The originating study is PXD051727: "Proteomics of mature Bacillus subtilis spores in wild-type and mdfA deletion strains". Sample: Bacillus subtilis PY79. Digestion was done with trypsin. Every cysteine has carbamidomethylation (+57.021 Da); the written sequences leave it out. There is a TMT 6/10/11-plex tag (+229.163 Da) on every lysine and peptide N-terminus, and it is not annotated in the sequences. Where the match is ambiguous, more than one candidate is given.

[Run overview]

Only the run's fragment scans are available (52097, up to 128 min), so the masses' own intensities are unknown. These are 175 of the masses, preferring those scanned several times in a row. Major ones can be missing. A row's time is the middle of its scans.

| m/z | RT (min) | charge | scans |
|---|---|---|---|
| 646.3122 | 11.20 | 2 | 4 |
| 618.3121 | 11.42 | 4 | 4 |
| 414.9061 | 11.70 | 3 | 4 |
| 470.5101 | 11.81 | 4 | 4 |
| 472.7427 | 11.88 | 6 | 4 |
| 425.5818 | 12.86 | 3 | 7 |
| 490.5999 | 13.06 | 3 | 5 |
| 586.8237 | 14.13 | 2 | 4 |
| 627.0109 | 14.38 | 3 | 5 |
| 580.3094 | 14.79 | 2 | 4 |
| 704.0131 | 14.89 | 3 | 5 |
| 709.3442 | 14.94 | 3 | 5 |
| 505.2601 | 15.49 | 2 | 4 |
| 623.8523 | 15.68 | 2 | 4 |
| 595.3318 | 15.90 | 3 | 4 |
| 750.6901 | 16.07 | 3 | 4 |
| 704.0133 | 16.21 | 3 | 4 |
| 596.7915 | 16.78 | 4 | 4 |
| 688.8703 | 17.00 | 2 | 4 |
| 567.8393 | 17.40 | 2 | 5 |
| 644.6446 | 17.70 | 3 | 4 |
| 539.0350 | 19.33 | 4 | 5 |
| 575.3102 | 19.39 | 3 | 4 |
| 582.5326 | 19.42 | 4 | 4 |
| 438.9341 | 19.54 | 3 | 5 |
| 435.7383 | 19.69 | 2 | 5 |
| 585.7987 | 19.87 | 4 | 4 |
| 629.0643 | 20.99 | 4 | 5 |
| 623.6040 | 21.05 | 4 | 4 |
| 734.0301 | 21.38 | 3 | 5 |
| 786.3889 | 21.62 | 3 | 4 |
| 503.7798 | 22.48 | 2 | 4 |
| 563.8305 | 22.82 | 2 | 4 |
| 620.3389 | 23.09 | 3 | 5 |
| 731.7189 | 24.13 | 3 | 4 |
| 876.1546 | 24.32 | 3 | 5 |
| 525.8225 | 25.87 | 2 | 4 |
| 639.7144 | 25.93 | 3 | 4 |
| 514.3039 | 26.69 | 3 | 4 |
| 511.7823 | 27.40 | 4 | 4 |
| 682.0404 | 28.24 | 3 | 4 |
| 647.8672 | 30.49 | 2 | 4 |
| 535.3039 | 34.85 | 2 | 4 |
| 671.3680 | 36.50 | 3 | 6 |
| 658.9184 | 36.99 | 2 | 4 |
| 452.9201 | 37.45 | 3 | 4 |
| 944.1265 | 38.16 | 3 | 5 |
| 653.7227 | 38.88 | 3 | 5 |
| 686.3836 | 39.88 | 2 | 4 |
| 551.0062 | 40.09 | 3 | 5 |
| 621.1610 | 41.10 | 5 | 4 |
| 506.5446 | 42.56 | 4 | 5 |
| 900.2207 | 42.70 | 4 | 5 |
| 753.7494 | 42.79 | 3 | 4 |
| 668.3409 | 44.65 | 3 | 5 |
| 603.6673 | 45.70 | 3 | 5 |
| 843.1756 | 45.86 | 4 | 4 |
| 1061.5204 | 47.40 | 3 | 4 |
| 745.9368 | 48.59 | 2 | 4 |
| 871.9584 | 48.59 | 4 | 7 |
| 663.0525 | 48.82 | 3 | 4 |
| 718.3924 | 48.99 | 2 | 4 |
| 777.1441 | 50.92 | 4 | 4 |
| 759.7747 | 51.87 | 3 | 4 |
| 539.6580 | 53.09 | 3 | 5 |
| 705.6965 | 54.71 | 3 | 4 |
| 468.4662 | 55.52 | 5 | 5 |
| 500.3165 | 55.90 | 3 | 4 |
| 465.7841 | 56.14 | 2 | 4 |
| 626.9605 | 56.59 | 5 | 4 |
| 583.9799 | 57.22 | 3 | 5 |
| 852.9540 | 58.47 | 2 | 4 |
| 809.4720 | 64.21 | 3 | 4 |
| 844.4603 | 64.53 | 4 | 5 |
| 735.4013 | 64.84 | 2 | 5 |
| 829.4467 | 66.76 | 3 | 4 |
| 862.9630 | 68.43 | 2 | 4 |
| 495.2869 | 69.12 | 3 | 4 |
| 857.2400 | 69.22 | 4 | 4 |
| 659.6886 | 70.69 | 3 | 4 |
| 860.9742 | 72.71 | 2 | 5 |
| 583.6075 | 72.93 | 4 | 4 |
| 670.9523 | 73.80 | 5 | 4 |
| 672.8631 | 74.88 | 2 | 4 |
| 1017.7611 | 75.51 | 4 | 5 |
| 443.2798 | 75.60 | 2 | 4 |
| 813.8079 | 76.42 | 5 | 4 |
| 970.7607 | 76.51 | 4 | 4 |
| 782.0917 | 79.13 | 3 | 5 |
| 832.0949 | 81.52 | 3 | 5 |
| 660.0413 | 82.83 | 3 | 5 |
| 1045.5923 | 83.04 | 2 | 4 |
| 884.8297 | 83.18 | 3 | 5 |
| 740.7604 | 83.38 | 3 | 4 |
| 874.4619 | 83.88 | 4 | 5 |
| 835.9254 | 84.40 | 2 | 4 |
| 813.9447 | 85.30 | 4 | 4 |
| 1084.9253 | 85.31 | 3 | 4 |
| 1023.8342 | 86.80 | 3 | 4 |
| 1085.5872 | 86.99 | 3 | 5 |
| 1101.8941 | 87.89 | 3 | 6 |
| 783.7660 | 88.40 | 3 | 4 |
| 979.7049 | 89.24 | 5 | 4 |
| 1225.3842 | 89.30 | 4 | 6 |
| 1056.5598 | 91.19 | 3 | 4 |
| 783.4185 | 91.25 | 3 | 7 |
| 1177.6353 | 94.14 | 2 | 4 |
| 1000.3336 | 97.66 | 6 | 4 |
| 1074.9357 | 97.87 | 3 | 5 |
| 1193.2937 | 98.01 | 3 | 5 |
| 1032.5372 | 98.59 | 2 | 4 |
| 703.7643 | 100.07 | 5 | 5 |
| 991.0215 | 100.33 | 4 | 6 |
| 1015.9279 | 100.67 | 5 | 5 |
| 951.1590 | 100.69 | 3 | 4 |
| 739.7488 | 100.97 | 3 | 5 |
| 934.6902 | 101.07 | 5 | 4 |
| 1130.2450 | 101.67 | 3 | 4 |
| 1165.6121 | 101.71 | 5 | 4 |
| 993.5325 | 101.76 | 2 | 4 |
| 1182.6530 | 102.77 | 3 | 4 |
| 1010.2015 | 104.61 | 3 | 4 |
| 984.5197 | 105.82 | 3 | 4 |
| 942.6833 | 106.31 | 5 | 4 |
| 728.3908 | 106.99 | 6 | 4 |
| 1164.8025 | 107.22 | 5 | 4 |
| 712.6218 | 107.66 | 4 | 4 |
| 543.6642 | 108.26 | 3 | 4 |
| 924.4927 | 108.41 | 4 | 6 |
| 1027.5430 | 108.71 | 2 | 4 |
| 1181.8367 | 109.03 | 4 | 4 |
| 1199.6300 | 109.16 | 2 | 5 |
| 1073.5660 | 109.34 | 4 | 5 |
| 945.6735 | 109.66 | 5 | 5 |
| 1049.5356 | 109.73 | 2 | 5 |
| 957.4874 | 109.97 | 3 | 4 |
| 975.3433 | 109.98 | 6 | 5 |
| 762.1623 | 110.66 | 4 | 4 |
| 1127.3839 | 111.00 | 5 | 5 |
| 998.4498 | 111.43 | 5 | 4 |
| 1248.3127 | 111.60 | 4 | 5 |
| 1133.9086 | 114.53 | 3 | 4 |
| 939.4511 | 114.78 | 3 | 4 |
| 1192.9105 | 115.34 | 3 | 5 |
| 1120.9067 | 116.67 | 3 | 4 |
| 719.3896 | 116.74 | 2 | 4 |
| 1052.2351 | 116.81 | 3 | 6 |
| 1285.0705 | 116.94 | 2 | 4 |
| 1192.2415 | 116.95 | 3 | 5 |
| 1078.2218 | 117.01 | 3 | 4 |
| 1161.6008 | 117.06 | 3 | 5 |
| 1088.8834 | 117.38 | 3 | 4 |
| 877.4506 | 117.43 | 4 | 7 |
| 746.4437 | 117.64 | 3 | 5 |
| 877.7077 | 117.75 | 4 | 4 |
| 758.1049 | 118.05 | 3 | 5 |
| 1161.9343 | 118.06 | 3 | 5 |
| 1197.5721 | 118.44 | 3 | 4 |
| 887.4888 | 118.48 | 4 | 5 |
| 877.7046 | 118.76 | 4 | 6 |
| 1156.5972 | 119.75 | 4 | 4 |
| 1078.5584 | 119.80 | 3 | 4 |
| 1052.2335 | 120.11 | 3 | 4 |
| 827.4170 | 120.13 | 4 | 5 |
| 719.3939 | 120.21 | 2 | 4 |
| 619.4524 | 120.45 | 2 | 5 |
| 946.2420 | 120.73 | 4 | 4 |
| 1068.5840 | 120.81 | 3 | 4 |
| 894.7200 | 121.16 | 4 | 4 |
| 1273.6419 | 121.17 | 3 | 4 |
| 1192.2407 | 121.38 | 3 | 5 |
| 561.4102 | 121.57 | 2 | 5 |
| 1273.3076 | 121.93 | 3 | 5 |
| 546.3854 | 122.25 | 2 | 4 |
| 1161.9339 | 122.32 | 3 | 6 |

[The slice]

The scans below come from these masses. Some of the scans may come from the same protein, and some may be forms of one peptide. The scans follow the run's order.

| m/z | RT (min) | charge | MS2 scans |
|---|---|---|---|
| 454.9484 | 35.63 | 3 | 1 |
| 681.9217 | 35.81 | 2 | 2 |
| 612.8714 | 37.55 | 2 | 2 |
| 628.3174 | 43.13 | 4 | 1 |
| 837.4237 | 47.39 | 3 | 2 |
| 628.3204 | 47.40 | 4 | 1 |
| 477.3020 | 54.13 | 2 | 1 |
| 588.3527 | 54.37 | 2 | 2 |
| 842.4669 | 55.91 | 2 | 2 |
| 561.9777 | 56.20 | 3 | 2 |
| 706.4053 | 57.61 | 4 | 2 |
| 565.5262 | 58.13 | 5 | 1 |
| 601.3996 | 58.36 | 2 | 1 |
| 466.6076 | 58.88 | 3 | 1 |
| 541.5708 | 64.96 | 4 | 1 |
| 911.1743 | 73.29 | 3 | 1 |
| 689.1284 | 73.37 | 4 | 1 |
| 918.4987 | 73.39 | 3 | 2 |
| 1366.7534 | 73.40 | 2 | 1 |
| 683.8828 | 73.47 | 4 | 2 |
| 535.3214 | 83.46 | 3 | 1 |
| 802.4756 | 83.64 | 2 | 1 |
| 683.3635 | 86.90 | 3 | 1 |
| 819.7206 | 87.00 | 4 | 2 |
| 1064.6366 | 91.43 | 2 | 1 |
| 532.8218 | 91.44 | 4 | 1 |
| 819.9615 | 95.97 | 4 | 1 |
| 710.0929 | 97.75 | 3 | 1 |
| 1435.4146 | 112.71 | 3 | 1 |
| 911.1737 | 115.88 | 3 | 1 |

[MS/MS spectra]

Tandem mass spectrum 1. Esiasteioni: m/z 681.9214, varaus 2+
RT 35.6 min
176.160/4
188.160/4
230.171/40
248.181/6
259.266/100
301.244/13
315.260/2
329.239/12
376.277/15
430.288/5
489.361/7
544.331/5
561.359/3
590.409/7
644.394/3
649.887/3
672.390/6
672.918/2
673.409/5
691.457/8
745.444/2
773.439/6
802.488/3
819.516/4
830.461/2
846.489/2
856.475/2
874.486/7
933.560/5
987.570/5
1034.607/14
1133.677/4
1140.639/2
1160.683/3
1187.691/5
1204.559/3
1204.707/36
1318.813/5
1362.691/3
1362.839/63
Ranked matches:
- VTNQTTLK - confident
Identified fragments:
* 230.171 = cleaved tag
* 301.244 = a1
* 329.239 = b1
* 376.277 = y1
* 430.288 = b2
* 489.361 = y2
* 544.331 = b3
* 590.409 = y3
* 644.394 = a4
* 672.390 = b4
* 672.918 = p-H2O 2+
* 673.409 = p-NH3 2+
* 691.457 = y4
* 745.444 = a5
* 773.439 = b5
* 802.488 = y5-NH3
* 819.516 = y5
* 846.489 = a6
* 856.475 = b6-H2O
* 874.486 = b6
* 933.560 = y6
* 987.570 = b7
* 1034.607 = y7
* 1362.839 = p

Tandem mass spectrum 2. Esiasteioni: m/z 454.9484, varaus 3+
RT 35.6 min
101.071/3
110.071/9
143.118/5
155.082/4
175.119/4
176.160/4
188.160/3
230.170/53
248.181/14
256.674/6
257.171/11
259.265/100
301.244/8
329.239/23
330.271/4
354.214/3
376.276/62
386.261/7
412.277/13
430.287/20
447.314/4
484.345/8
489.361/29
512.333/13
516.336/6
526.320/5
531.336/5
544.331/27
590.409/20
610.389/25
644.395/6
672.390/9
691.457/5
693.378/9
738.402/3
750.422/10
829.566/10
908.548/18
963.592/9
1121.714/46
Same neutral mass as scan 1, at another charge and at about the same time. Recurring here: that scan's b1, b2, b3, b4, y1, y2, y3 and y4.
Ranked matches:
- VTNQTTLK - confident
Identified fragments:
* 101.071 = imm. Q
* 230.170 = cleaved tag
* 301.244 = a1
* 329.239 = b1
* 376.276 = y1
* 412.277 = b2-H2O
* 430.287 = b2
* 489.361 = y2
* 516.336 = a3
* 526.320 = b3-H2O
* 544.331 = b3
* 590.409 = y3
* 644.395 = a4
* 672.390 = b4
* 691.457 = y4

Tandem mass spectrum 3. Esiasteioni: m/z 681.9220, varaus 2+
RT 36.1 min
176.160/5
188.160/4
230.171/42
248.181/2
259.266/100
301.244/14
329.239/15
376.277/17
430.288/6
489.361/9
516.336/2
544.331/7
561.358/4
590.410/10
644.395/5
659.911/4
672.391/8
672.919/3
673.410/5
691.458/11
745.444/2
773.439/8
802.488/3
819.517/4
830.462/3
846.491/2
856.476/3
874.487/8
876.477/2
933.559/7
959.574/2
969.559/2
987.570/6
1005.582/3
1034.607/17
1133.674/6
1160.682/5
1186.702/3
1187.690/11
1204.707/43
Same precursor as scan 1. Recurring here: scan 1's b7, y1, y2, y3, y4, y5, y6 and y7.
Ranked matches:
- VTNQTTLK - confident
Identified fragments:
* 230.171 = cleaved tag
* 301.244 = a1
* 329.239 = b1
* 376.277 = y1
* 430.288 = b2
* 489.361 = y2
* 516.336 = a3
* 544.331 = b3
* 590.410 = y3
* 644.395 = a4
* 672.391 = b4
* 672.919 = p-H2O 2+
* 673.410 = p-NH3 2+
* 691.458 = y4
* 745.444 = a5
* 773.439 = b5
* 802.488 = y5-NH3
* 819.517 = y5
* 846.491 = a6
* 856.476 = b6-H2O
* 874.487 = b6
* 933.559 = y6
* 959.574 = a7
* 969.559 = b7-H2O
* 987.570 = b7
* 1034.607 = y7

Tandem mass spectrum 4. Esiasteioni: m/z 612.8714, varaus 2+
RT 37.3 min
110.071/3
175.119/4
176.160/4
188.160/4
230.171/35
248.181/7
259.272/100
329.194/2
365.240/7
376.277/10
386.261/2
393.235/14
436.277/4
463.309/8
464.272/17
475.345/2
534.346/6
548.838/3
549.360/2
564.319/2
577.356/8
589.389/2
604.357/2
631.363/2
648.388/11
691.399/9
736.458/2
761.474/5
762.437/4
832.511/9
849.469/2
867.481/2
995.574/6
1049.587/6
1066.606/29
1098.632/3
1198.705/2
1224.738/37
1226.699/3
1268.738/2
Ranked matches:
- YAINASK - confident
Identified fragments:
* 230.171 = cleaved tag
* 365.240 = a1
* 376.277 = y1
* 393.235 = b1
* 436.277 = a2
* 463.309 = y2
* 464.272 = b2
* 534.346 = y3
* 549.360 = a3
* 577.356 = b3
* 604.357 = p-NH3 2+
* 631.363 = y4-NH3
* 648.388 = y4
* 691.399 = b4
* 761.474 = y5
* 762.437 = b5
* 832.511 = y6
* 849.469 = b6
* 1224.738 = p

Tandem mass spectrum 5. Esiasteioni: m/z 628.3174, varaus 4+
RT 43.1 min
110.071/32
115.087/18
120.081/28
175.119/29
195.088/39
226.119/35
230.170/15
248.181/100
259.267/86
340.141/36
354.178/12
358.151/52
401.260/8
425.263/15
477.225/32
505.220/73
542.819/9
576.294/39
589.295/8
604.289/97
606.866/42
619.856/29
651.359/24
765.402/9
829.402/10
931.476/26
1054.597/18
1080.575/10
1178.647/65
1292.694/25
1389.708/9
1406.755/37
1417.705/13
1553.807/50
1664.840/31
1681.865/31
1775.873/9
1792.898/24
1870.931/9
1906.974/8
Ranked matches:
- HGYFVPQQFNNPSNPEIHR - fairly confident
Identified fragments:
* 110.071 = imm. H
* 120.081 = imm. F
* 175.119 = y1
* 230.170 = cleaved tag
* 425.263 = y3
* 589.295 = y10 2+
* 651.359 = y5
* 765.402 = y6
* 931.476 = y8-H2O

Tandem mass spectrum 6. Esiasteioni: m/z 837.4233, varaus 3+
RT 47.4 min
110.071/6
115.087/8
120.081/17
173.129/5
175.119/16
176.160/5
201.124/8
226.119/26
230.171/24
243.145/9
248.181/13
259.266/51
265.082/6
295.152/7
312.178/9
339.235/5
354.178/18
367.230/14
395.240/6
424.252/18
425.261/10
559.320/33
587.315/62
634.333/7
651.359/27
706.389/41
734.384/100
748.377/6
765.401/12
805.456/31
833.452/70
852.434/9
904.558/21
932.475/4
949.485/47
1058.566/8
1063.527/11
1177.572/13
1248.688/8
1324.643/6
The same neutral mass as scan 5, in a different charge state, but 4 min later. The peaks in common include scan 5's y1, y3, y5 and y6.
Ranked matches:
- HGYFVPQQFNNPSNPEIHR - confident
Identified fragments:
* 110.071 = imm. H
* 120.081 = imm. F
* 175.119 = y1
* 226.119 = PQ internal
* 230.171 = cleaved tag
* 295.152 = y2-NH3
* 312.178 = y2
* 339.235 = a1
* 354.178 = PQQ internal
* 367.230 = b1
* 424.252 = b2
* 425.261 = y3
* 559.320 = a3
* 587.315 = b3
* 634.333 = y5-NH3
* 651.359 = y5
* 706.389 = a4
* 734.384 = b4
* 748.377 = y6-NH3
* 765.401 = y6
* 805.456 = a5
* 833.452 = b5
* 852.434 = y7
* 949.485 = y8
* 1058.566 = b7
* 1063.527 = y9
* 1177.572 = y10
* 1324.643 = y11

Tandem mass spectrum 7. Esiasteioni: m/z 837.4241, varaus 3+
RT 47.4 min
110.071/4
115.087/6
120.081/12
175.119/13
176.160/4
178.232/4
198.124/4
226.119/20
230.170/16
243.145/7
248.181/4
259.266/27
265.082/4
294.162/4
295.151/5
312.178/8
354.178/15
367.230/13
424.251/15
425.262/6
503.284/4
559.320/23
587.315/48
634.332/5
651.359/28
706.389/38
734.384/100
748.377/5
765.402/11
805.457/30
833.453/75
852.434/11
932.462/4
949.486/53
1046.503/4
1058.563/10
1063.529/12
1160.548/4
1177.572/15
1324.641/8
Same precursor as scan 6 and at about the same time. Recurring here: scan 6's y3, y5, y6, y7, y8, y9, y10 and y11.
Ranked matches:
- HGYFVPQQFNNPSNPEIHR - confident
Identified fragments:
* 110.071 = imm. H
* 120.081 = imm. F
* 175.119 = y1
* 198.124 = PQ-CO internal
* 226.119 = PQ internal
* 230.170 = cleaved tag
* 294.162 = b3 2+
* 295.151 = y2-NH3
* 312.178 = y2
* 354.178 = PQQ internal
* 367.230 = b1
* 424.251 = b2
* 425.262 = y3
* 559.320 = a3
* 587.315 = b3
* 634.332 = y5-NH3
* 651.359 = y5
* 706.389 = a4
* 734.384 = b4
* 748.377 = y6-NH3
* 765.402 = y6
* 805.457 = a5
* 833.453 = b5
* 852.434 = y7
* 932.462 = y8-NH3
* 949.486 = y8
* 1046.503 = y9-NH3
* 1058.563 = b7
* 1063.529 = y9
* 1160.548 = y10-NH3
* 1177.572 = y10
* 1324.641 = y11

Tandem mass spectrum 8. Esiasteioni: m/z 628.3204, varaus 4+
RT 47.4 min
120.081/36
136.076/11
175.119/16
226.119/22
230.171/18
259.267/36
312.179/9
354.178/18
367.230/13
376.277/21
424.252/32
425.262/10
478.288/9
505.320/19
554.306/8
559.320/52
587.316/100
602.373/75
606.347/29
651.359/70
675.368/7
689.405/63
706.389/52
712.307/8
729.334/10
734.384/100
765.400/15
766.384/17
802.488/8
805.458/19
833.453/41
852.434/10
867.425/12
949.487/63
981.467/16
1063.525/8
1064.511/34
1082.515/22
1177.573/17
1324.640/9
Same neutral mass as scan 7, in a different charge state and at about the same time. Recurring here: that scan's y3, y5, y6, y7, y8, y9, y10 and y11.
Ranked matches:
- HGYFVPQQFNNPSNPEIHR - confident
Identified fragments:
* 120.081 = imm. F
* 136.076 = imm. Y
* 175.119 = y1
* 226.119 = PQ internal
* 230.171 = cleaved tag
* 312.179 = y2
* 354.178 = PQQ internal
* 367.230 = b1
* 424.252 = b2
* 425.262 = y3
* 554.306 = y4
* 559.320 = a3
* 587.316 = b3
* 651.359 = y5
* 706.389 = a4
* 729.334 = PQQFNN internal
* 734.384 = b4
* 765.400 = y6
* 805.458 = a5
* 833.453 = b5
* 852.434 = y7
* 949.487 = y8
* 1063.525 = y9
* 1177.573 = y10
* 1324.640 = y11
Probably co-isolated: FTQCTNTISPEK [z=3] - y1 376.277, b2 478.288, y2 505.320, y3 602.373, b3 606.347, y4 689.405, y5 802.488, b5 867.425, b6 981.467, b7 1082.515

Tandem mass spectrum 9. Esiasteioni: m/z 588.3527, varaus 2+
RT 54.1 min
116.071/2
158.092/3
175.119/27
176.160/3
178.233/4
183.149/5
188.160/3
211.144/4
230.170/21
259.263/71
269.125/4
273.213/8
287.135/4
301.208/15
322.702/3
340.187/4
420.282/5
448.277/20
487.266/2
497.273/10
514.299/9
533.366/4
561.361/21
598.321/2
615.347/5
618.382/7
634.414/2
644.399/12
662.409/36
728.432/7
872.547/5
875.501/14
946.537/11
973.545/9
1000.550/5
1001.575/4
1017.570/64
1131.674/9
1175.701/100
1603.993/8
Ranked matches:
- AFITPIER - confident
Identified fragments:
* 158.092 = y1-NH3
* 175.119 = y1
* 230.170 = cleaved tag
* 273.213 = a1
* 287.135 = y2-NH3
* 301.208 = b1
* 340.187 = PIE internal
* 420.282 = a2
* 448.277 = b2
* 497.273 = y4-NH3
* 514.299 = y4
* 533.366 = a3
* 561.361 = b3
* 598.321 = y5-NH3
* 615.347 = y5
* 634.414 = a4
* 644.399 = b4-H2O
* 662.409 = b4
* 728.432 = y6
* 872.547 = b6
* 875.501 = y7
* 1175.701 = p

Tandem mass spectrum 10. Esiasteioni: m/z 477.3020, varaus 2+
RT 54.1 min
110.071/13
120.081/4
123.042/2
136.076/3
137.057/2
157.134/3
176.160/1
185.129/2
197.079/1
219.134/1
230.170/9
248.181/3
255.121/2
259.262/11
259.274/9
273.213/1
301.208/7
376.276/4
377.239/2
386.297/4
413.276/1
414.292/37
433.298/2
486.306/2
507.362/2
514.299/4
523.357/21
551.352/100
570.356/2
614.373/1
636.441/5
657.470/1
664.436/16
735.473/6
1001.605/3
Ranked matches:
- AIHLALS - tentative
Identified fragments:
* 110.071 = imm. H
* 157.134 = LA-CO internal
* 185.129 = LA internal
* 219.134 = y2
* 230.170 = cleaved tag
* 273.213 = a1
* 301.208 = b1
* 386.297 = a2
* 414.292 = b2
* 523.357 = a3
* 551.352 = b3
* 636.441 = a4
* 664.436 = b4
* 735.473 = b5

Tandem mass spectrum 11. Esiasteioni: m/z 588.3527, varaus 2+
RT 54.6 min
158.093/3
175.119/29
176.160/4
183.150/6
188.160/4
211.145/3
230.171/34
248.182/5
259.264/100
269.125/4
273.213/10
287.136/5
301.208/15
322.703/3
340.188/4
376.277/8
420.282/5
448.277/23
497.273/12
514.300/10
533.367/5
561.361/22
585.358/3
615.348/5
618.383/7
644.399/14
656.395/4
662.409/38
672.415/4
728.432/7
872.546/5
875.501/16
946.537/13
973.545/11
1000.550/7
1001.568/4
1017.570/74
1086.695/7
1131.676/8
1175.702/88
The same precursor as scan 9. Shared peaks include that scan's b3, b4, b6, y1, y4, y5, y6 and y7.
Ranked matches:
- AFITPIER - confident
Identified fragments:
* 158.093 = y1-NH3
* 175.119 = y1
* 230.171 = cleaved tag
* 273.213 = a1
* 287.136 = y2-NH3
* 301.208 = b1
* 340.188 = PIE internal
* 420.282 = a2
* 448.277 = b2
* 497.273 = y4-NH3
* 514.300 = y4
* 533.367 = a3
* 561.361 = b3
* 615.348 = y5
* 644.399 = b4-H2O
* 662.409 = b4
* 728.432 = y6
* 872.546 = b6
* 875.501 = y7
* 1175.702 = p

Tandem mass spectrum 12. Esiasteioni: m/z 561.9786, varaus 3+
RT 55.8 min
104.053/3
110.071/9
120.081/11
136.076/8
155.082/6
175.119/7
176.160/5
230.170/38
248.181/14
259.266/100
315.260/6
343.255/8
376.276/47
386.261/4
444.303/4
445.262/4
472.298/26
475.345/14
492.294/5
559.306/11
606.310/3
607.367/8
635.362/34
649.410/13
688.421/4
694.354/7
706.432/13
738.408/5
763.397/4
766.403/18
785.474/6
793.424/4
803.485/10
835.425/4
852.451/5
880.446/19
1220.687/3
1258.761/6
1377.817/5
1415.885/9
Ranked matches:
- LEYMNPGSSVK via the M+1 peak - confident
Identified fragments:
* 104.053 = imm. M
* 136.076 = imm. Y
* 155.082 = PG internal
* 230.170 = cleaved tag
* 315.260 = a1
* 343.255 = b1
* 376.276 = y1
* 444.303 = a2
* 472.298 = b2
* 475.345 = y2
* 607.367 = a3
* 635.362 = b3
* 649.410 = y4
* 688.421 = y5-H2O
* 706.432 = y5
* 738.408 = a4
* 766.403 = b4
* 785.474 = y6-H2O
* 803.485 = y6
* 852.451 = a5
* 880.446 = b5

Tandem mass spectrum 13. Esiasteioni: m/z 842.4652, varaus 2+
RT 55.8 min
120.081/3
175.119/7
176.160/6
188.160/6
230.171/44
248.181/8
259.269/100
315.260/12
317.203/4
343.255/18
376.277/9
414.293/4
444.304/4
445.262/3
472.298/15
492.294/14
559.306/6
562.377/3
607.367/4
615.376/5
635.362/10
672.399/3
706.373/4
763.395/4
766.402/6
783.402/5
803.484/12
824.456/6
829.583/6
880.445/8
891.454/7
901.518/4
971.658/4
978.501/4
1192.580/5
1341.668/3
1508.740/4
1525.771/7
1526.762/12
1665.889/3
Ranked matches:
- LEYMNPGSSVK via the M+1 peak - confident
Identified fragments:
* 230.171 = cleaved tag
* 315.260 = a1
* 343.255 = b1
* 376.277 = y1
* 444.304 = a2
* 472.298 = b2
* 562.377 = y3
* 607.367 = a3
* 635.362 = b3
* 766.402 = b4
* 803.484 = y6
* 880.445 = b5

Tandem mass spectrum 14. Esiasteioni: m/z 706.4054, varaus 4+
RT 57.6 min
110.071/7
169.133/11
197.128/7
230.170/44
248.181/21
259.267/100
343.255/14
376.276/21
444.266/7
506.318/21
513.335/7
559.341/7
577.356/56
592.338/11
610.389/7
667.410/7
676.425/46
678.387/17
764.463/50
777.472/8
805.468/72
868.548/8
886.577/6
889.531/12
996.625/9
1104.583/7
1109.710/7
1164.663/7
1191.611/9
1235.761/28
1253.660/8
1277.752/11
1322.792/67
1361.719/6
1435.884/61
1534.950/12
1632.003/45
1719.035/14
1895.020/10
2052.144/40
Ranked matches:
- IYAVEPSDSPVLSGGKPGPHK - confident
Identified fragments:
* 110.071 = imm. H
* 169.133 = PV-CO internal
* 197.128 = PV internal
* 230.170 = cleaved tag
* 343.255 = b1
* 376.276 = y1
* 506.318 = b2
* 513.335 = y2
* 559.341 = b3-H2O
* 577.356 = b3
* 610.389 = y3
* 667.410 = y4
* 676.425 = b4
* 764.463 = y5
* 777.472 = a5
* 805.468 = b5
* 1104.583 = b8
* 1191.611 = b9
* 1235.761 = y8
* 1322.792 = y9
* 1435.884 = y10
* 1534.950 = y11
* 1632.003 = y12
* 1719.035 = y13

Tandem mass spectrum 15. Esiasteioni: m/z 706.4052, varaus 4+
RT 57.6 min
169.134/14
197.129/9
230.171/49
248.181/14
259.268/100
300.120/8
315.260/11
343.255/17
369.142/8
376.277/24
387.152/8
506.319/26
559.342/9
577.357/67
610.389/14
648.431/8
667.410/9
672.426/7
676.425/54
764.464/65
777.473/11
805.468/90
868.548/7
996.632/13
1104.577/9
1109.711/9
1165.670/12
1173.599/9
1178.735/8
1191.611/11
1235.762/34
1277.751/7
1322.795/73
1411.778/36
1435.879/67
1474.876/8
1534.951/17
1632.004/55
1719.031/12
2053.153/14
The same precursor as scan 14 and at about the same time. Shared peaks include that scan's y4, y5, y8, y9, y10, y11, y12 and y13.
Ranked matches:
- IYAVEPSDSPVLSGGKPGPHK - confident
Identified fragments:
* 169.134 = PV-CO internal
* 197.129 = PV internal
* 230.171 = cleaved tag
* 300.120 = PSD internal
* 315.260 = a1
* 343.255 = b1
* 376.277 = y1
* 387.152 = PSDS internal
* 506.319 = b2
* 559.342 = b3-H2O
* 577.357 = b3
* 610.389 = y3
* 648.431 = a4
* 667.410 = y4
* 676.425 = b4
* 764.464 = y5
* 777.473 = a5
* 805.468 = b5
* 1104.577 = b8
* 1173.599 = b9-H2O
* 1178.735 = y7
* 1191.611 = b9
* 1235.762 = y8
* 1322.795 = y9
* 1435.879 = y10
* 1534.951 = y11
* 1632.004 = y12
* 1719.031 = y13

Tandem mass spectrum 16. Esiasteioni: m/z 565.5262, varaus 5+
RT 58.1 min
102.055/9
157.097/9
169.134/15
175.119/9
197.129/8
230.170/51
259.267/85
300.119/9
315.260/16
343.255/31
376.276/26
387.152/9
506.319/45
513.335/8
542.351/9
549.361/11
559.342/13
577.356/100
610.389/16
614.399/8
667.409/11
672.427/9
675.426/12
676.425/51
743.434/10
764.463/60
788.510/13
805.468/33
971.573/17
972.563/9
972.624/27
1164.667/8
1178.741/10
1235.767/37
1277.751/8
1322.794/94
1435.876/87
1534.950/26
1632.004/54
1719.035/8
Ranked matches:
- IYAVEPSDSPVLSGGKPGPHK via the M+1 peak - confident
Identified fragments:
* 102.055 = imm. E
* 169.134 = PV-CO internal
* 197.129 = PV internal
* 230.170 = cleaved tag
* 300.119 = PSD internal
* 315.260 = a1
* 343.255 = b1
* 376.276 = y1
* 387.152 = PSDS internal
* 506.319 = b2
* 513.335 = y2
* 549.361 = a3
* 559.342 = b3-H2O
* 577.356 = b3
* 610.389 = y3
* 667.409 = y4
* 676.425 = b4
* 764.463 = y5
* 805.468 = b5
* 1178.741 = y7
* 1235.767 = y8
* 1322.794 = y9
* 1435.876 = y10
* 1534.950 = y11
* 1632.004 = y12
* 1719.035 = y13

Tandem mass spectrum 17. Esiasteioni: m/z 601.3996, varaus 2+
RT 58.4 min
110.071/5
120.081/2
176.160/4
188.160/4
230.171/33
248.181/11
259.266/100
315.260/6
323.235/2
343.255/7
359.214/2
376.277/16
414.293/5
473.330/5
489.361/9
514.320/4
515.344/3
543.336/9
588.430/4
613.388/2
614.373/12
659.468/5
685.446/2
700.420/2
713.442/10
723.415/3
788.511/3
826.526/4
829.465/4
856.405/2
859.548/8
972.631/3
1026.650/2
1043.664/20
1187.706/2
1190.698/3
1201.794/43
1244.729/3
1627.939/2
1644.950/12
Ranked matches:
- LAEAVLK - fairly confident
- LAEAVIK - doubtful
These differ only by I and L, which have the same mass.
Identified fragments (first sequence):
* 230.171 = cleaved tag
* 315.260 = a1
* 343.255 = b1
* 376.277 = y1
* 414.293 = b2
* 489.361 = y2
* 515.344 = a3
* 543.336 = b3
* 588.430 = y3
* 614.373 = b4
* 659.468 = y4
* 685.446 = a5
* 713.442 = b5
* 788.511 = y5
* 826.526 = b6
* 859.548 = y6
* 1201.794 = p

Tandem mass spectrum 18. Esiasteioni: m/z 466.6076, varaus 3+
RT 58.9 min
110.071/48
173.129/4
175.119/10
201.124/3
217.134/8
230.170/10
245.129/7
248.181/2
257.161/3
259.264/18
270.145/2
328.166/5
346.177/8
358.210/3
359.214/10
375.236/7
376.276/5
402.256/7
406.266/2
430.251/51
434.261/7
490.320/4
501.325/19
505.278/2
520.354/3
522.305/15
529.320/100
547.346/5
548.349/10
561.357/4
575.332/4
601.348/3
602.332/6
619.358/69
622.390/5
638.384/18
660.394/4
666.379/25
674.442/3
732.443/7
Ranked matches:
- EAVHLPFTVR - confident
Identified fragments:
* 110.071 = imm. H
* 173.129 = TV-CO internal
* 175.119 = y1
* 201.124 = TV internal
* 217.134 = PF-CO internal
* 230.170 = cleaved tag
* 245.129 = PF internal
* 257.161 = y2-NH3
* 328.166 = PFT-H2O internal
* 346.177 = PFT internal
* 358.210 = y3-NH3
* 359.214 = b1
* 375.236 = y3
* 402.256 = a2
* 430.251 = b2
* 501.325 = a3
* 505.278 = y4-NH3
* 522.305 = y4
* 529.320 = b3
* 601.348 = y5-H2O
* 602.332 = y5-NH3
* 619.358 = y5
* 638.384 = a4
* 666.379 = b4
* 732.443 = y6

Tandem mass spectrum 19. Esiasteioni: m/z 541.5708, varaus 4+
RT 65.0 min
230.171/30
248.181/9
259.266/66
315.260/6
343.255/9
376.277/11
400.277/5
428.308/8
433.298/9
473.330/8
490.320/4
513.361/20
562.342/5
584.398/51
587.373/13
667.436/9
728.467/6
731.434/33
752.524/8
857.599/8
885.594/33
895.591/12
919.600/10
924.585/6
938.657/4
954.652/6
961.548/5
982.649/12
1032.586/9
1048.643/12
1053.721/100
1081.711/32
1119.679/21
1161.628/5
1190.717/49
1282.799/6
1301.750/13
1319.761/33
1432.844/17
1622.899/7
Ranked matches:
- IGLAM(ox)IEAAEKEGK - confident
Identified fragments:
* 230.171 = cleaved tag
* 315.260 = a1
* 343.255 = b1
* 376.277 = y1
* 400.277 = b2
* 433.298 = y2
* 513.361 = b3
* 562.342 = y3
* 584.398 = b4
* 667.436 = b5-CH4SO
* 731.434 = b5
* 919.600 = y4
* 1048.643 = y5
* 1119.679 = y6
* 1190.717 = y7
* 1301.750 = y8-H2O
* 1319.761 = y8
* 1432.844 = y9

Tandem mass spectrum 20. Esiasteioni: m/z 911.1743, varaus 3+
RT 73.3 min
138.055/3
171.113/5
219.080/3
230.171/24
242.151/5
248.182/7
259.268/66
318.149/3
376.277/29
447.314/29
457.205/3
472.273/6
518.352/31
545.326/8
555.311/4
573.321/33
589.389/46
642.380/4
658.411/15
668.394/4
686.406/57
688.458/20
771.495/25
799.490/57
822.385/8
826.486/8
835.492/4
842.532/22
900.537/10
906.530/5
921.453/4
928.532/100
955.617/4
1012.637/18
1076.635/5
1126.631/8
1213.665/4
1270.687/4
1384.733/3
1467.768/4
Ranked matches:
- AGNTIIEPTSGNTGIGLAM(ox)VAAAK - confident
Identified fragments:
* 171.113 = GI internal
* 219.080 = AM(ox) internal
* 230.171 = cleaved tag
* 242.151 = GLA internal
* 318.149 = AM(ox)V internal
* 376.277 = y1
* 447.314 = y2
* 457.205 = PTSGN internal
* 472.273 = b3
* 518.352 = y3
* 545.326 = a4
* 555.311 = b4-H2O
* 573.321 = b4
* 589.389 = y4
* 658.411 = a5
* 668.394 = b5-H2O
* 686.406 = b5
* 688.458 = y5
* 771.495 = a6
* 799.490 = b6
* 835.492 = y6
* 842.532 = y7-CH4SO
* 900.537 = a7
* 906.530 = y7
* 928.532 = b7
* 955.617 = y8-CH4SO
* 1012.637 = y9-CH4SO
* 1076.635 = y9
* 1126.631 = b9
* 1213.665 = b10
* 1270.687 = b11
* 1384.733 = b12
* 1467.768 = b13-H2O

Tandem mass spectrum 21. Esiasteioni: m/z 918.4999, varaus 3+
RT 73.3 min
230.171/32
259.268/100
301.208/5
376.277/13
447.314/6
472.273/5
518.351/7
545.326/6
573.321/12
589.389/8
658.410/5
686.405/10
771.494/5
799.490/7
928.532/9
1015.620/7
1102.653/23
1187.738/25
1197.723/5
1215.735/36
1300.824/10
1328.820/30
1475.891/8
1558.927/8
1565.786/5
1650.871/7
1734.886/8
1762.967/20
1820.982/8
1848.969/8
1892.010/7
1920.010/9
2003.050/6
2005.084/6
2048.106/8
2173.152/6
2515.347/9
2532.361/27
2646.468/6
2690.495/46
Ranked matches:
- AGNTIIEPTSGNTGIGLAM(ox)VAAAK plus a sodium ion in place of a proton (+21.982 Da), site not determined - tentative
Identified fragments:
* 230.171 = cleaved tag
* 301.208 = b1
* 376.277 = y1
* 447.314 = y2
* 472.273 = b3
* 518.351 = y3
* 545.326 = a4
* 573.321 = b4
* 589.389 = y4
* 658.410 = a5
* 686.405 = b5
* 771.494 = a6
* 799.490 = b6
* 1734.886 = b16

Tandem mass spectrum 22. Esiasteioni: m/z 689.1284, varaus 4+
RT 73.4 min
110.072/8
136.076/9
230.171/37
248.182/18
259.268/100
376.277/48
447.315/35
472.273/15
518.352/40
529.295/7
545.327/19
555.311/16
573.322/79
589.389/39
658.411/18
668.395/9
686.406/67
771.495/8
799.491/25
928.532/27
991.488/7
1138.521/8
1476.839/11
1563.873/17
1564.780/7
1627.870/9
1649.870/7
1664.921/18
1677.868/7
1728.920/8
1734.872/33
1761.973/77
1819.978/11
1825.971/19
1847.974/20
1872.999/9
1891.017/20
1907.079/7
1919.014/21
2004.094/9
Ranked matches: not identified

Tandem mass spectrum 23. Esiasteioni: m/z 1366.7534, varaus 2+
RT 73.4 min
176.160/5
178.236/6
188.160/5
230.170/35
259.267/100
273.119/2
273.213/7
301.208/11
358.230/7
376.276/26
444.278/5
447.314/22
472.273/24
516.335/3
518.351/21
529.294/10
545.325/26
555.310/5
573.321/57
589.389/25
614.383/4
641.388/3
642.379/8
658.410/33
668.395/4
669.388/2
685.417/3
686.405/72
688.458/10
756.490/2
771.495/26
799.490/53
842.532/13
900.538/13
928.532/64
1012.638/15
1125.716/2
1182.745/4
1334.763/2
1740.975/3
Ranked matches:
- AGNTIIEPTSGNTGIGLAM(ox)VAAAK via the M+1 peak - fairly confident
Identified fragments:
* 230.170 = cleaved tag
* 273.119 = GNT internal
* 273.213 = a1
* 301.208 = b1
* 358.230 = b2
* 376.276 = y1
* 444.278 = a3
* 447.314 = y2
* 472.273 = b3
* 518.351 = y3
* 545.325 = a4
* 555.310 = b4-H2O
* 573.321 = b4
* 589.389 = y4
* 658.410 = a5
* 668.395 = b5-H2O
* 686.405 = b5
* 688.458 = y5
* 771.495 = a6
* 799.490 = b6
* 842.532 = y7-CH4SO
* 900.538 = a7
* 928.532 = b7
* 1012.638 = y9-CH4SO
* 1125.716 = y10-CH4SO
* 1182.745 = y11-CH4SO

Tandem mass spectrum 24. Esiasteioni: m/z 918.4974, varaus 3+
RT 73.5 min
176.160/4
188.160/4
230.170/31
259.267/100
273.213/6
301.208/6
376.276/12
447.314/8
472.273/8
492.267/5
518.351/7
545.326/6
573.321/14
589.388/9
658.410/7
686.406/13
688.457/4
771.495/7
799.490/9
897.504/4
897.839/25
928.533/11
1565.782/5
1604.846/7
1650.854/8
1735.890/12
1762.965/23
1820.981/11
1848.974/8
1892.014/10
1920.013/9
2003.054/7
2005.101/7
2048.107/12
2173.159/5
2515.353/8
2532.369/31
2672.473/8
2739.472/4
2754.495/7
Ranked matches:
- AGNTIIEPTSGNTGIGLAM(ox)VAAAK and a sodium ion in place of a proton (+21.982 Da), position not fixed by the fragments - tentative
Identified fragments:
* 230.170 = cleaved tag
* 273.213 = a1
* 301.208 = b1
* 376.276 = y1
* 447.314 = y2
* 472.273 = b3
* 518.351 = y3
* 545.326 = a4
* 573.321 = b4
* 589.388 = y4
* 658.410 = a5
* 686.406 = b5
* 688.457 = y5
* 771.495 = a6
* 799.490 = b6

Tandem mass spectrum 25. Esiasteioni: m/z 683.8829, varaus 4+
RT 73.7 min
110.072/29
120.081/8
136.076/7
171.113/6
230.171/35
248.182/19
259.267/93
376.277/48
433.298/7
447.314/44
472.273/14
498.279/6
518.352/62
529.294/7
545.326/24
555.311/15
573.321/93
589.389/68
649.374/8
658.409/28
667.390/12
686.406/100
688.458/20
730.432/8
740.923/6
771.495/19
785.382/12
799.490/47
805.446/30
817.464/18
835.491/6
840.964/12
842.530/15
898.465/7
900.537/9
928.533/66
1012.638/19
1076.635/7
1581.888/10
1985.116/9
Ranked matches:
- AGNTIIEPTSGNTGIGLAM(ox)VAAAK via the M+1 peak - fairly confident
Identified fragments:
* 171.113 = GI internal
* 230.171 = cleaved tag
* 376.277 = y1
* 447.314 = y2
* 472.273 = b3
* 518.352 = y3
* 545.326 = a4
* 555.311 = b4-H2O
* 573.321 = b4
* 589.389 = y4
* 658.409 = a5
* 686.406 = b5
* 688.458 = y5
* 771.495 = a6
* 799.490 = b6
* 835.491 = y6
* 842.530 = y7-CH4SO
* 900.537 = a7
* 928.533 = b7
* 1012.638 = y9-CH4SO
* 1076.635 = y9

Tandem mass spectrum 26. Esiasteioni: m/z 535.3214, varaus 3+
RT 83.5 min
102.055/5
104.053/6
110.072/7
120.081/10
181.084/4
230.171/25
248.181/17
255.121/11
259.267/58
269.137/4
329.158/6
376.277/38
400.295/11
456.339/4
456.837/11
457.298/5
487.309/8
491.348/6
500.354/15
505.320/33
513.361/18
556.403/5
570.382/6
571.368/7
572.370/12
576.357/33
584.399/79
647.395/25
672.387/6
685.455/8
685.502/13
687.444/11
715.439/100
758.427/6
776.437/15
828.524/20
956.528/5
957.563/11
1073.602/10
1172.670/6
Against scan 19, this peptide measures about 559.31 Da lighter. Recurring here: that scan's b3, b4 and y1.
Ranked matches:
- IGLAMIEAAEK - confident
Identified fragments:
* 102.055 = imm. E
* 104.053 = imm. M
* 230.171 = cleaved tag
* 376.277 = y1
* 487.309 = y2-H2O
* 505.320 = y2
* 513.361 = b3
* 556.403 = a4
* 576.357 = y3
* 584.399 = b4
* 647.395 = y4
* 687.444 = a5
* 715.439 = b5
* 758.427 = y5-H2O
* 776.437 = y5
* 828.524 = b6
* 957.563 = b7

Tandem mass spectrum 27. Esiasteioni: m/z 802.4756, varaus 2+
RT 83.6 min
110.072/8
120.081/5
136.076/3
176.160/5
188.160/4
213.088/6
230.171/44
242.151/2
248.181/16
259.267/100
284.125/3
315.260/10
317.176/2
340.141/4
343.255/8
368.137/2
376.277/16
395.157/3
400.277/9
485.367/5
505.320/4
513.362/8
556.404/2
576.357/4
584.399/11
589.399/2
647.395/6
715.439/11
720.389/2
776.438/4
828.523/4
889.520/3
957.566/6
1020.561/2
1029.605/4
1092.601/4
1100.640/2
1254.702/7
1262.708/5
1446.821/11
Same neutral mass as scan 26, at another charge and at about the same time. Shared peaks include scan 26's b5, b6, b7, y1, y2, y3, y4 and y5.
Ranked matches:
- IGLAMIEAAEK - confident
Identified fragments:
* 230.171 = cleaved tag
* 242.151 = GLA internal
* 315.260 = a1
* 343.255 = b1
* 376.277 = y1
* 400.277 = b2
* 485.367 = a3
* 505.320 = y2
* 513.362 = b3
* 556.404 = a4
* 576.357 = y3
* 584.399 = b4
* 647.395 = y4
* 715.439 = b5
* 776.438 = y5
* 828.523 = b6
* 889.520 = y6
* 957.566 = b7
* 1020.561 = y7

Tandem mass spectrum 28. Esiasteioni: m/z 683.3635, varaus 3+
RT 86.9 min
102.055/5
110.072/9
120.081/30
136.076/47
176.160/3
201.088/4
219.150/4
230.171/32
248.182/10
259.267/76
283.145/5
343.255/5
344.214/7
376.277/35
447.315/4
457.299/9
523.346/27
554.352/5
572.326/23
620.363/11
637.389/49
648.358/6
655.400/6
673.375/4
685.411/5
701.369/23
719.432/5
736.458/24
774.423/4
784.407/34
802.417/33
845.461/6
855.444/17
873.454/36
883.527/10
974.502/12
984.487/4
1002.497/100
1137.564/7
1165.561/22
Ranked matches:
- NIDETAEYFVNFK - confident
Identified fragments:
* 102.055 = imm. E
* 120.081 = imm. F
* 136.076 = imm. Y
* 201.088 = AE internal
* 230.171 = cleaved tag
* 344.214 = b1
* 376.277 = y1
* 457.299 = b2
* 523.346 = y2
* 572.326 = b3
* 620.363 = y3-NH3
* 637.389 = y3
* 673.375 = a4
* 701.369 = b4
* 719.432 = y4-NH3
* 736.458 = y4
* 774.423 = a5
* 784.407 = b5-H2O
* 802.417 = b5
* 845.461 = a6
* 855.444 = b6-H2O
* 873.454 = b6
* 883.527 = y5
* 974.502 = a7
* 984.487 = b7-H2O
* 1002.497 = b7
* 1137.564 = a8
* 1165.561 = b8

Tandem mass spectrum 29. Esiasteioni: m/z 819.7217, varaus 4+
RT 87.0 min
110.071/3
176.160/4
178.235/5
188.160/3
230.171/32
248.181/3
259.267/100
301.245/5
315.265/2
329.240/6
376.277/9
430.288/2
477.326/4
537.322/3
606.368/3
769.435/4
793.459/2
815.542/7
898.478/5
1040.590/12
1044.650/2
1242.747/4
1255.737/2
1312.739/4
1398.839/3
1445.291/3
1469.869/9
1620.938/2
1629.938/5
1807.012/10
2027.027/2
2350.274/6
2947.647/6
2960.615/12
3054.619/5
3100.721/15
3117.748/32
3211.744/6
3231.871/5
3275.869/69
Relative to scan 3, the neutral mass is about 1913.03 Da heavier. Recurring here: that scan's b1, b2 and y1. Shifted by that mass: that scan's y7 to 2947.647 (y19 here).
Ranked matches:
- VTNQTTLKEFADTLKEYETK - confident
Identified fragments:
* 230.171 = cleaved tag
* 301.245 = a1
* 329.240 = b1
* 376.277 = y1
* 430.288 = b2
* 477.326 = y2
* 606.368 = y3
* 769.435 = y4
* 898.478 = y5
* 1255.737 = y6
* 1469.869 = y8
* 1620.938 = b10
* 1807.012 = b12
* 2947.647 = y19
* 3275.869 = p

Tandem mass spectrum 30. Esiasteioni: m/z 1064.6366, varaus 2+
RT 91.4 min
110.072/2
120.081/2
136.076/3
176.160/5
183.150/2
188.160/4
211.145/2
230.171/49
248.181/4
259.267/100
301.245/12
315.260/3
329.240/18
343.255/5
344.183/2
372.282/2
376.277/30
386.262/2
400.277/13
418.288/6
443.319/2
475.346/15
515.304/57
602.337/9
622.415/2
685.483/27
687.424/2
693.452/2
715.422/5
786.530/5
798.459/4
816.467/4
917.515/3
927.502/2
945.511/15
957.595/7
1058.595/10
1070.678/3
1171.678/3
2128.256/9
Ranked matches:
- VAN(deam)SITELIGNTPIVK - confident
Identified fragments:
* 183.150 = PI-CO internal
* 211.145 = PI internal
* 230.171 = cleaved tag
* 301.245 = a1
* 329.240 = b1
* 344.183 = ITE internal
* 372.282 = a2
* 376.277 = y1
* 400.277 = b2
* 475.346 = y2
* 515.304 = b3
* 602.337 = b4
* 685.483 = y4
* 687.424 = a5
* 715.422 = b5
* 786.530 = y5
* 798.459 = b6-H2O
* 816.467 = b6
* 917.515 = a7
* 927.502 = b7-H2O
* 945.511 = b7
* 957.595 = y7
* 1058.595 = b8
* 1070.678 = y8
* 1171.678 = b9
* 2128.256 = p

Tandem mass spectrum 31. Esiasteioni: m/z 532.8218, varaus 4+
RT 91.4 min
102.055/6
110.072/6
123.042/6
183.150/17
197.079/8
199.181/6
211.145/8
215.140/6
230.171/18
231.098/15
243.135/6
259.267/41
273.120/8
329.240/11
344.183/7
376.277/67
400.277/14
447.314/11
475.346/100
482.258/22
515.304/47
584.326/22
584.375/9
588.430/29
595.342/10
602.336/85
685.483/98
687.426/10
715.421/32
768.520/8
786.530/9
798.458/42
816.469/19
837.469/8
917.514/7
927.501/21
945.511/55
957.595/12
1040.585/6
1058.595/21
The same neutral mass as scan 30, at another charge and at about the same time. The peaks in common include scan 30's b6, b7, b8, y1, y2, y4, y5 and y7.
Ranked matches:
- VAN(deam)SITELIGNTPIVK - confident
Identified fragments:
* 102.055 = imm. E
* 183.150 = PI-CO internal
* 211.145 = PI internal
* 215.140 = IT internal
* 230.171 = cleaved tag
* 231.098 = TE internal
* 243.135 = EL internal
* 273.120 = GNT internal
* 329.240 = b1
* 344.183 = ITE internal
* 376.277 = y1
* 400.277 = b2
* 475.346 = y2
* 515.304 = b3
* 584.326 = b4-H2O
* 588.430 = y3
* 602.336 = b4
* 685.483 = y4
* 687.426 = a5
* 715.421 = b5
* 768.520 = y5-H2O
* 786.530 = y5
* 798.458 = b6-H2O
* 816.469 = b6
* 917.514 = a7
* 927.501 = b7-H2O
* 945.511 = b7
* 957.595 = y7
* 1040.585 = b8-H2O
* 1058.595 = b8

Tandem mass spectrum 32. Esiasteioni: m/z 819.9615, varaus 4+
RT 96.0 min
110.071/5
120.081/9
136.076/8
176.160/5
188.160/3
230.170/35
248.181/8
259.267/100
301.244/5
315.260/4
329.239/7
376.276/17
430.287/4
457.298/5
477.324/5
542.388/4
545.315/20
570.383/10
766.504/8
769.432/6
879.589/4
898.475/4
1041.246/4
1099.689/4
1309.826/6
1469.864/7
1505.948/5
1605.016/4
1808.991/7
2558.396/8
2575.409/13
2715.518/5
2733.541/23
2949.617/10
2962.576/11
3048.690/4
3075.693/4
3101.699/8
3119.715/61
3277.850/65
Compared with scan 29, the neutral mass is about 0.96 Da heavier. Recurring here: that scan's b1, b2, y1, y2, y4, y5 and y8.
Ranked matches:
- VTN(deam)QTTLKEFADTLKEYETK - fairly confident
Identified fragments:
* 120.081 = imm. F
* 136.076 = imm. Y
* 230.170 = cleaved tag
* 301.244 = a1
* 329.239 = b1
* 376.276 = y1
* 430.287 = b2
* 477.324 = y2
* 545.315 = b3
* 769.432 = y4
* 898.475 = y5
* 1469.864 = y8
* 2715.518 = y17-NH3

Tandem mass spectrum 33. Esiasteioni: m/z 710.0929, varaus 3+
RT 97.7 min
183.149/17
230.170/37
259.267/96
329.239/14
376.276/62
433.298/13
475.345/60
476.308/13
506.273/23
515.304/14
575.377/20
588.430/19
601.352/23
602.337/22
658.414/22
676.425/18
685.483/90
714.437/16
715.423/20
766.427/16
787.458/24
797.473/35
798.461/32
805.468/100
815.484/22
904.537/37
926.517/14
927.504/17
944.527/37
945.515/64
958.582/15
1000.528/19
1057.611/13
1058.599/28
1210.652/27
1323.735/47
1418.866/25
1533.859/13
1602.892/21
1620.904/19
Same neutral mass as scan 31, in a different charge state, but 6 min later. A modification may sit on another residue here, which would move the fragments between the two sites. Recurring here: scan 31's b1, y1, y2, y3 and y4.
Ranked matches:
- VANSITELIGN(deam)TPIVK - fairly confident
Identified fragments:
* 230.170 = cleaved tag
* 329.239 = b1
* 376.276 = y1
* 475.345 = y2
* 588.430 = y3
* 601.352 = b4
* 685.483 = y4
* 714.437 = b5
* 797.473 = b6-H2O
* 798.461 = b6-NH3
* 815.484 = b6
* 926.517 = b7-H2O
* 927.504 = b7-NH3
* 944.527 = b7
* 958.582 = y7
* 1057.611 = b8

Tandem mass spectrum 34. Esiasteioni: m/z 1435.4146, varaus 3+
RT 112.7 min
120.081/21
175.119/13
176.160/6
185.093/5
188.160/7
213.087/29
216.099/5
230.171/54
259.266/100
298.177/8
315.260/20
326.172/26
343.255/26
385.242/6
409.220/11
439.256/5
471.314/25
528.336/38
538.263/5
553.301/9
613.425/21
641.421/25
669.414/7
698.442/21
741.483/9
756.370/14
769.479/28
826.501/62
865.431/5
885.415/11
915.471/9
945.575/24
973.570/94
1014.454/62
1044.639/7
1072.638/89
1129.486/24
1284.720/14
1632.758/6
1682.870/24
Ranked matches:
- IQGIGAGFVPDILNTEVYDEIFPVKN(deam)EEAFEYAR via the M+1 peak - fairly confident
Identified fragments:
* 120.081 = imm. F
* 175.119 = y1
* 185.093 = PD-CO internal
* 213.087 = PD internal
* 216.099 = NT internal
* 230.171 = cleaved tag
* 315.260 = a1
* 326.172 = PDI internal
* 343.255 = b1
* 409.220 = y3
* 439.256 = PDIL internal
* 471.314 = b2
* 528.336 = b3
* 538.263 = y4
* 553.301 = PDILN internal
* 613.425 = a4
* 641.421 = b4
* 669.414 = PVKN(deam) internal
* 698.442 = b5
* 741.483 = a6
* 756.370 = y6
* 769.479 = b6
* 826.501 = b7
* 885.415 = y7
* 915.471 = y13 2+
* 945.575 = a8
* 973.570 = b8
* 1014.454 = y8
* 1044.639 = a9
* 1072.638 = b9
* 1129.486 = y9
* 1284.720 = b11
* 1682.870 = y12

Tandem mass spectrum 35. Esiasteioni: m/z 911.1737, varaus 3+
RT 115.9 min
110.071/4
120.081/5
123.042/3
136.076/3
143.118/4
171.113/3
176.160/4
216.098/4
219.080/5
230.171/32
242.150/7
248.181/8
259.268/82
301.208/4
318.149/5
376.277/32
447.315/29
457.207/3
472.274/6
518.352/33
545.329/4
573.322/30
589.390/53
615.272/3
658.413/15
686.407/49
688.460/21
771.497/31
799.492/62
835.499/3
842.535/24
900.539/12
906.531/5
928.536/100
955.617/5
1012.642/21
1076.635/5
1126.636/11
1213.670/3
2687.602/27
The same precursor as scan 20, but 43 min later. Recurring here: that scan's y1, y2, y3, y4, y5, y6, y7 and y9.
Ranked matches:
- AGNTIIEPTSGNTGIGLAM(ox)VAAAK - confident
Identified fragments:
* 143.118 = GI-CO internal
* 171.113 = GI internal
* 216.098 = NT internal
* 219.080 = AM(ox) internal
* 230.171 = cleaved tag
* 242.150 = GLA internal
* 301.208 = b1
* 318.149 = AM(ox)V internal
* 376.277 = y1
* 447.315 = y2
* 457.207 = PTSGN internal
* 472.274 = b3
* 518.352 = y3
* 545.329 = a4
* 573.322 = b4
* 589.390 = y4
* 658.413 = a5
* 686.407 = b5
* 688.460 = y5
* 771.497 = a6
* 799.492 = b6
* 835.499 = y6
* 842.535 = y7-CH4SO
* 900.539 = a7
* 906.531 = y7
* 928.536 = b7
* 955.617 = y8-CH4SO
* 1012.642 = y9-CH4SO
* 1076.635 = y9
* 1126.636 = b9
* 1213.670 = b10

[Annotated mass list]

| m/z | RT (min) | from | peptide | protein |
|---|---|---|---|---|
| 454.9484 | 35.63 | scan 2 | VTNQTTLK | ykaA |
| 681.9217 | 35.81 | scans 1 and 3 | VTNQTTLK | ykaA |
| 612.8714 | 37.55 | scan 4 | YAINASK | rfbB |
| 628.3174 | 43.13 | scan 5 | HGYFVPQQFNNPSNPEIHR | cysK |
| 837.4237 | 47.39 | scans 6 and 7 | HGYFVPQQFNNPSNPEIHR | cysK |
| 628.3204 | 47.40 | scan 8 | HGYFVPQQFNNPSNPEIHR | cysK |
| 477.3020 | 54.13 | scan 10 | AIHLALS (uncertain) | cgeB, if the peptide is right |
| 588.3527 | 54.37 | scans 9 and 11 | AFITPIER | ykaA |
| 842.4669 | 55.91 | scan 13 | LEYMNPGSSVK via the M+1 peak | cysK |
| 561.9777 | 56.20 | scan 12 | LEYMNPGSSVK via the M+1 peak | cysK |
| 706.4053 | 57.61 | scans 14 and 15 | IYAVEPSDSPVLSGGKPGPHK | cysK |
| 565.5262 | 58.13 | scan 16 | IYAVEPSDSPVLSGGKPGPHK via the M+1 peak | cysK |
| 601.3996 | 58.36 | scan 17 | LAEAVLK | rfbB (or a close relative) |
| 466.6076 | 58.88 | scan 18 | EAVHLPFTVR | cgeB |
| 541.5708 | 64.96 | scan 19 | IGLAM(ox)IEAAEKEGK | cysK |
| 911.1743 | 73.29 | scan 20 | AGNTIIEPTSGNTGIGLAM(ox)VAAAK | cysK |
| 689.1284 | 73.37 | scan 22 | not assigned | - |
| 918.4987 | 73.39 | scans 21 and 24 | AGNTIIEPTSGNTGIGLAM(ox)VAAAK plus a sodium ion in place of a proton (+21.982 Da), site not determined (only a guess) | cysK, if the peptide is right |
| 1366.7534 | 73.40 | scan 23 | AGNTIIEPTSGNTGIGLAM(ox)VAAAK via the M+1 peak | cysK |
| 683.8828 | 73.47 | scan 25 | AGNTIIEPTSGNTGIGLAM(ox)VAAAK via the M+1 peak | cysK |
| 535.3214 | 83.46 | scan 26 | IGLAMIEAAEK | cysK |
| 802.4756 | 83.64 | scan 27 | IGLAMIEAAEK | cysK |
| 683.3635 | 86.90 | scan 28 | NIDETAEYFVNFK | ykaA |
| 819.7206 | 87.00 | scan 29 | VTNQTTLKEFADTLKEYETK | ykaA |
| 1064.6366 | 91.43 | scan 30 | VAN(deam)SITELIGNTPIVK | cysK |
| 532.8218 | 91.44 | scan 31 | VAN(deam)SITELIGNTPIVK | cysK |
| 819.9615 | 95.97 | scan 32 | VTN(deam)QTTLKEFADTLKEYETK | ykaA |
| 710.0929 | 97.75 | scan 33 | VANSITELIGN(deam)TPIVK | cysK |
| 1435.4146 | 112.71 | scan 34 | IQGIGAGFVPDILNTEVYDEIFPVKN(deam)EEAFEYAR via the M+1 peak | cysK |
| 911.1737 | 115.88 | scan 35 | AGNTIIEPTSGNTGIGLAM(ox)VAAAK | cysK |

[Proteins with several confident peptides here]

- Scans 1, 2, 3, 9, 11, 28, 29 and 32: 4 peptides of UPF0111 protein YkaA (ykaA, O34454). These scans cover residues 19-51 and 66-73 of its 205 residues.
- Scans 4 and 17: 2 peptides of dTDP-glucose 4,6-dehydratase (rfbB, P39630). These scans cover residues 108-114 and 280-286 of its 315 residues. 1 of the peptides could also come from a close relative.
- Scans 5, 6, 7, 8, 12, 13, 14, 15, 16, 19, 20, 23, 25, 26, 27, 30, 31, 33, 34 and 35: 8 peptides of Cysteine synthase (cysK, P37887). These scans cover residues 4-19, 35-45, 48-61, 64-87, 137-155 and 200-254 of its 308 residues. Scans 21 and 24 may belong here too.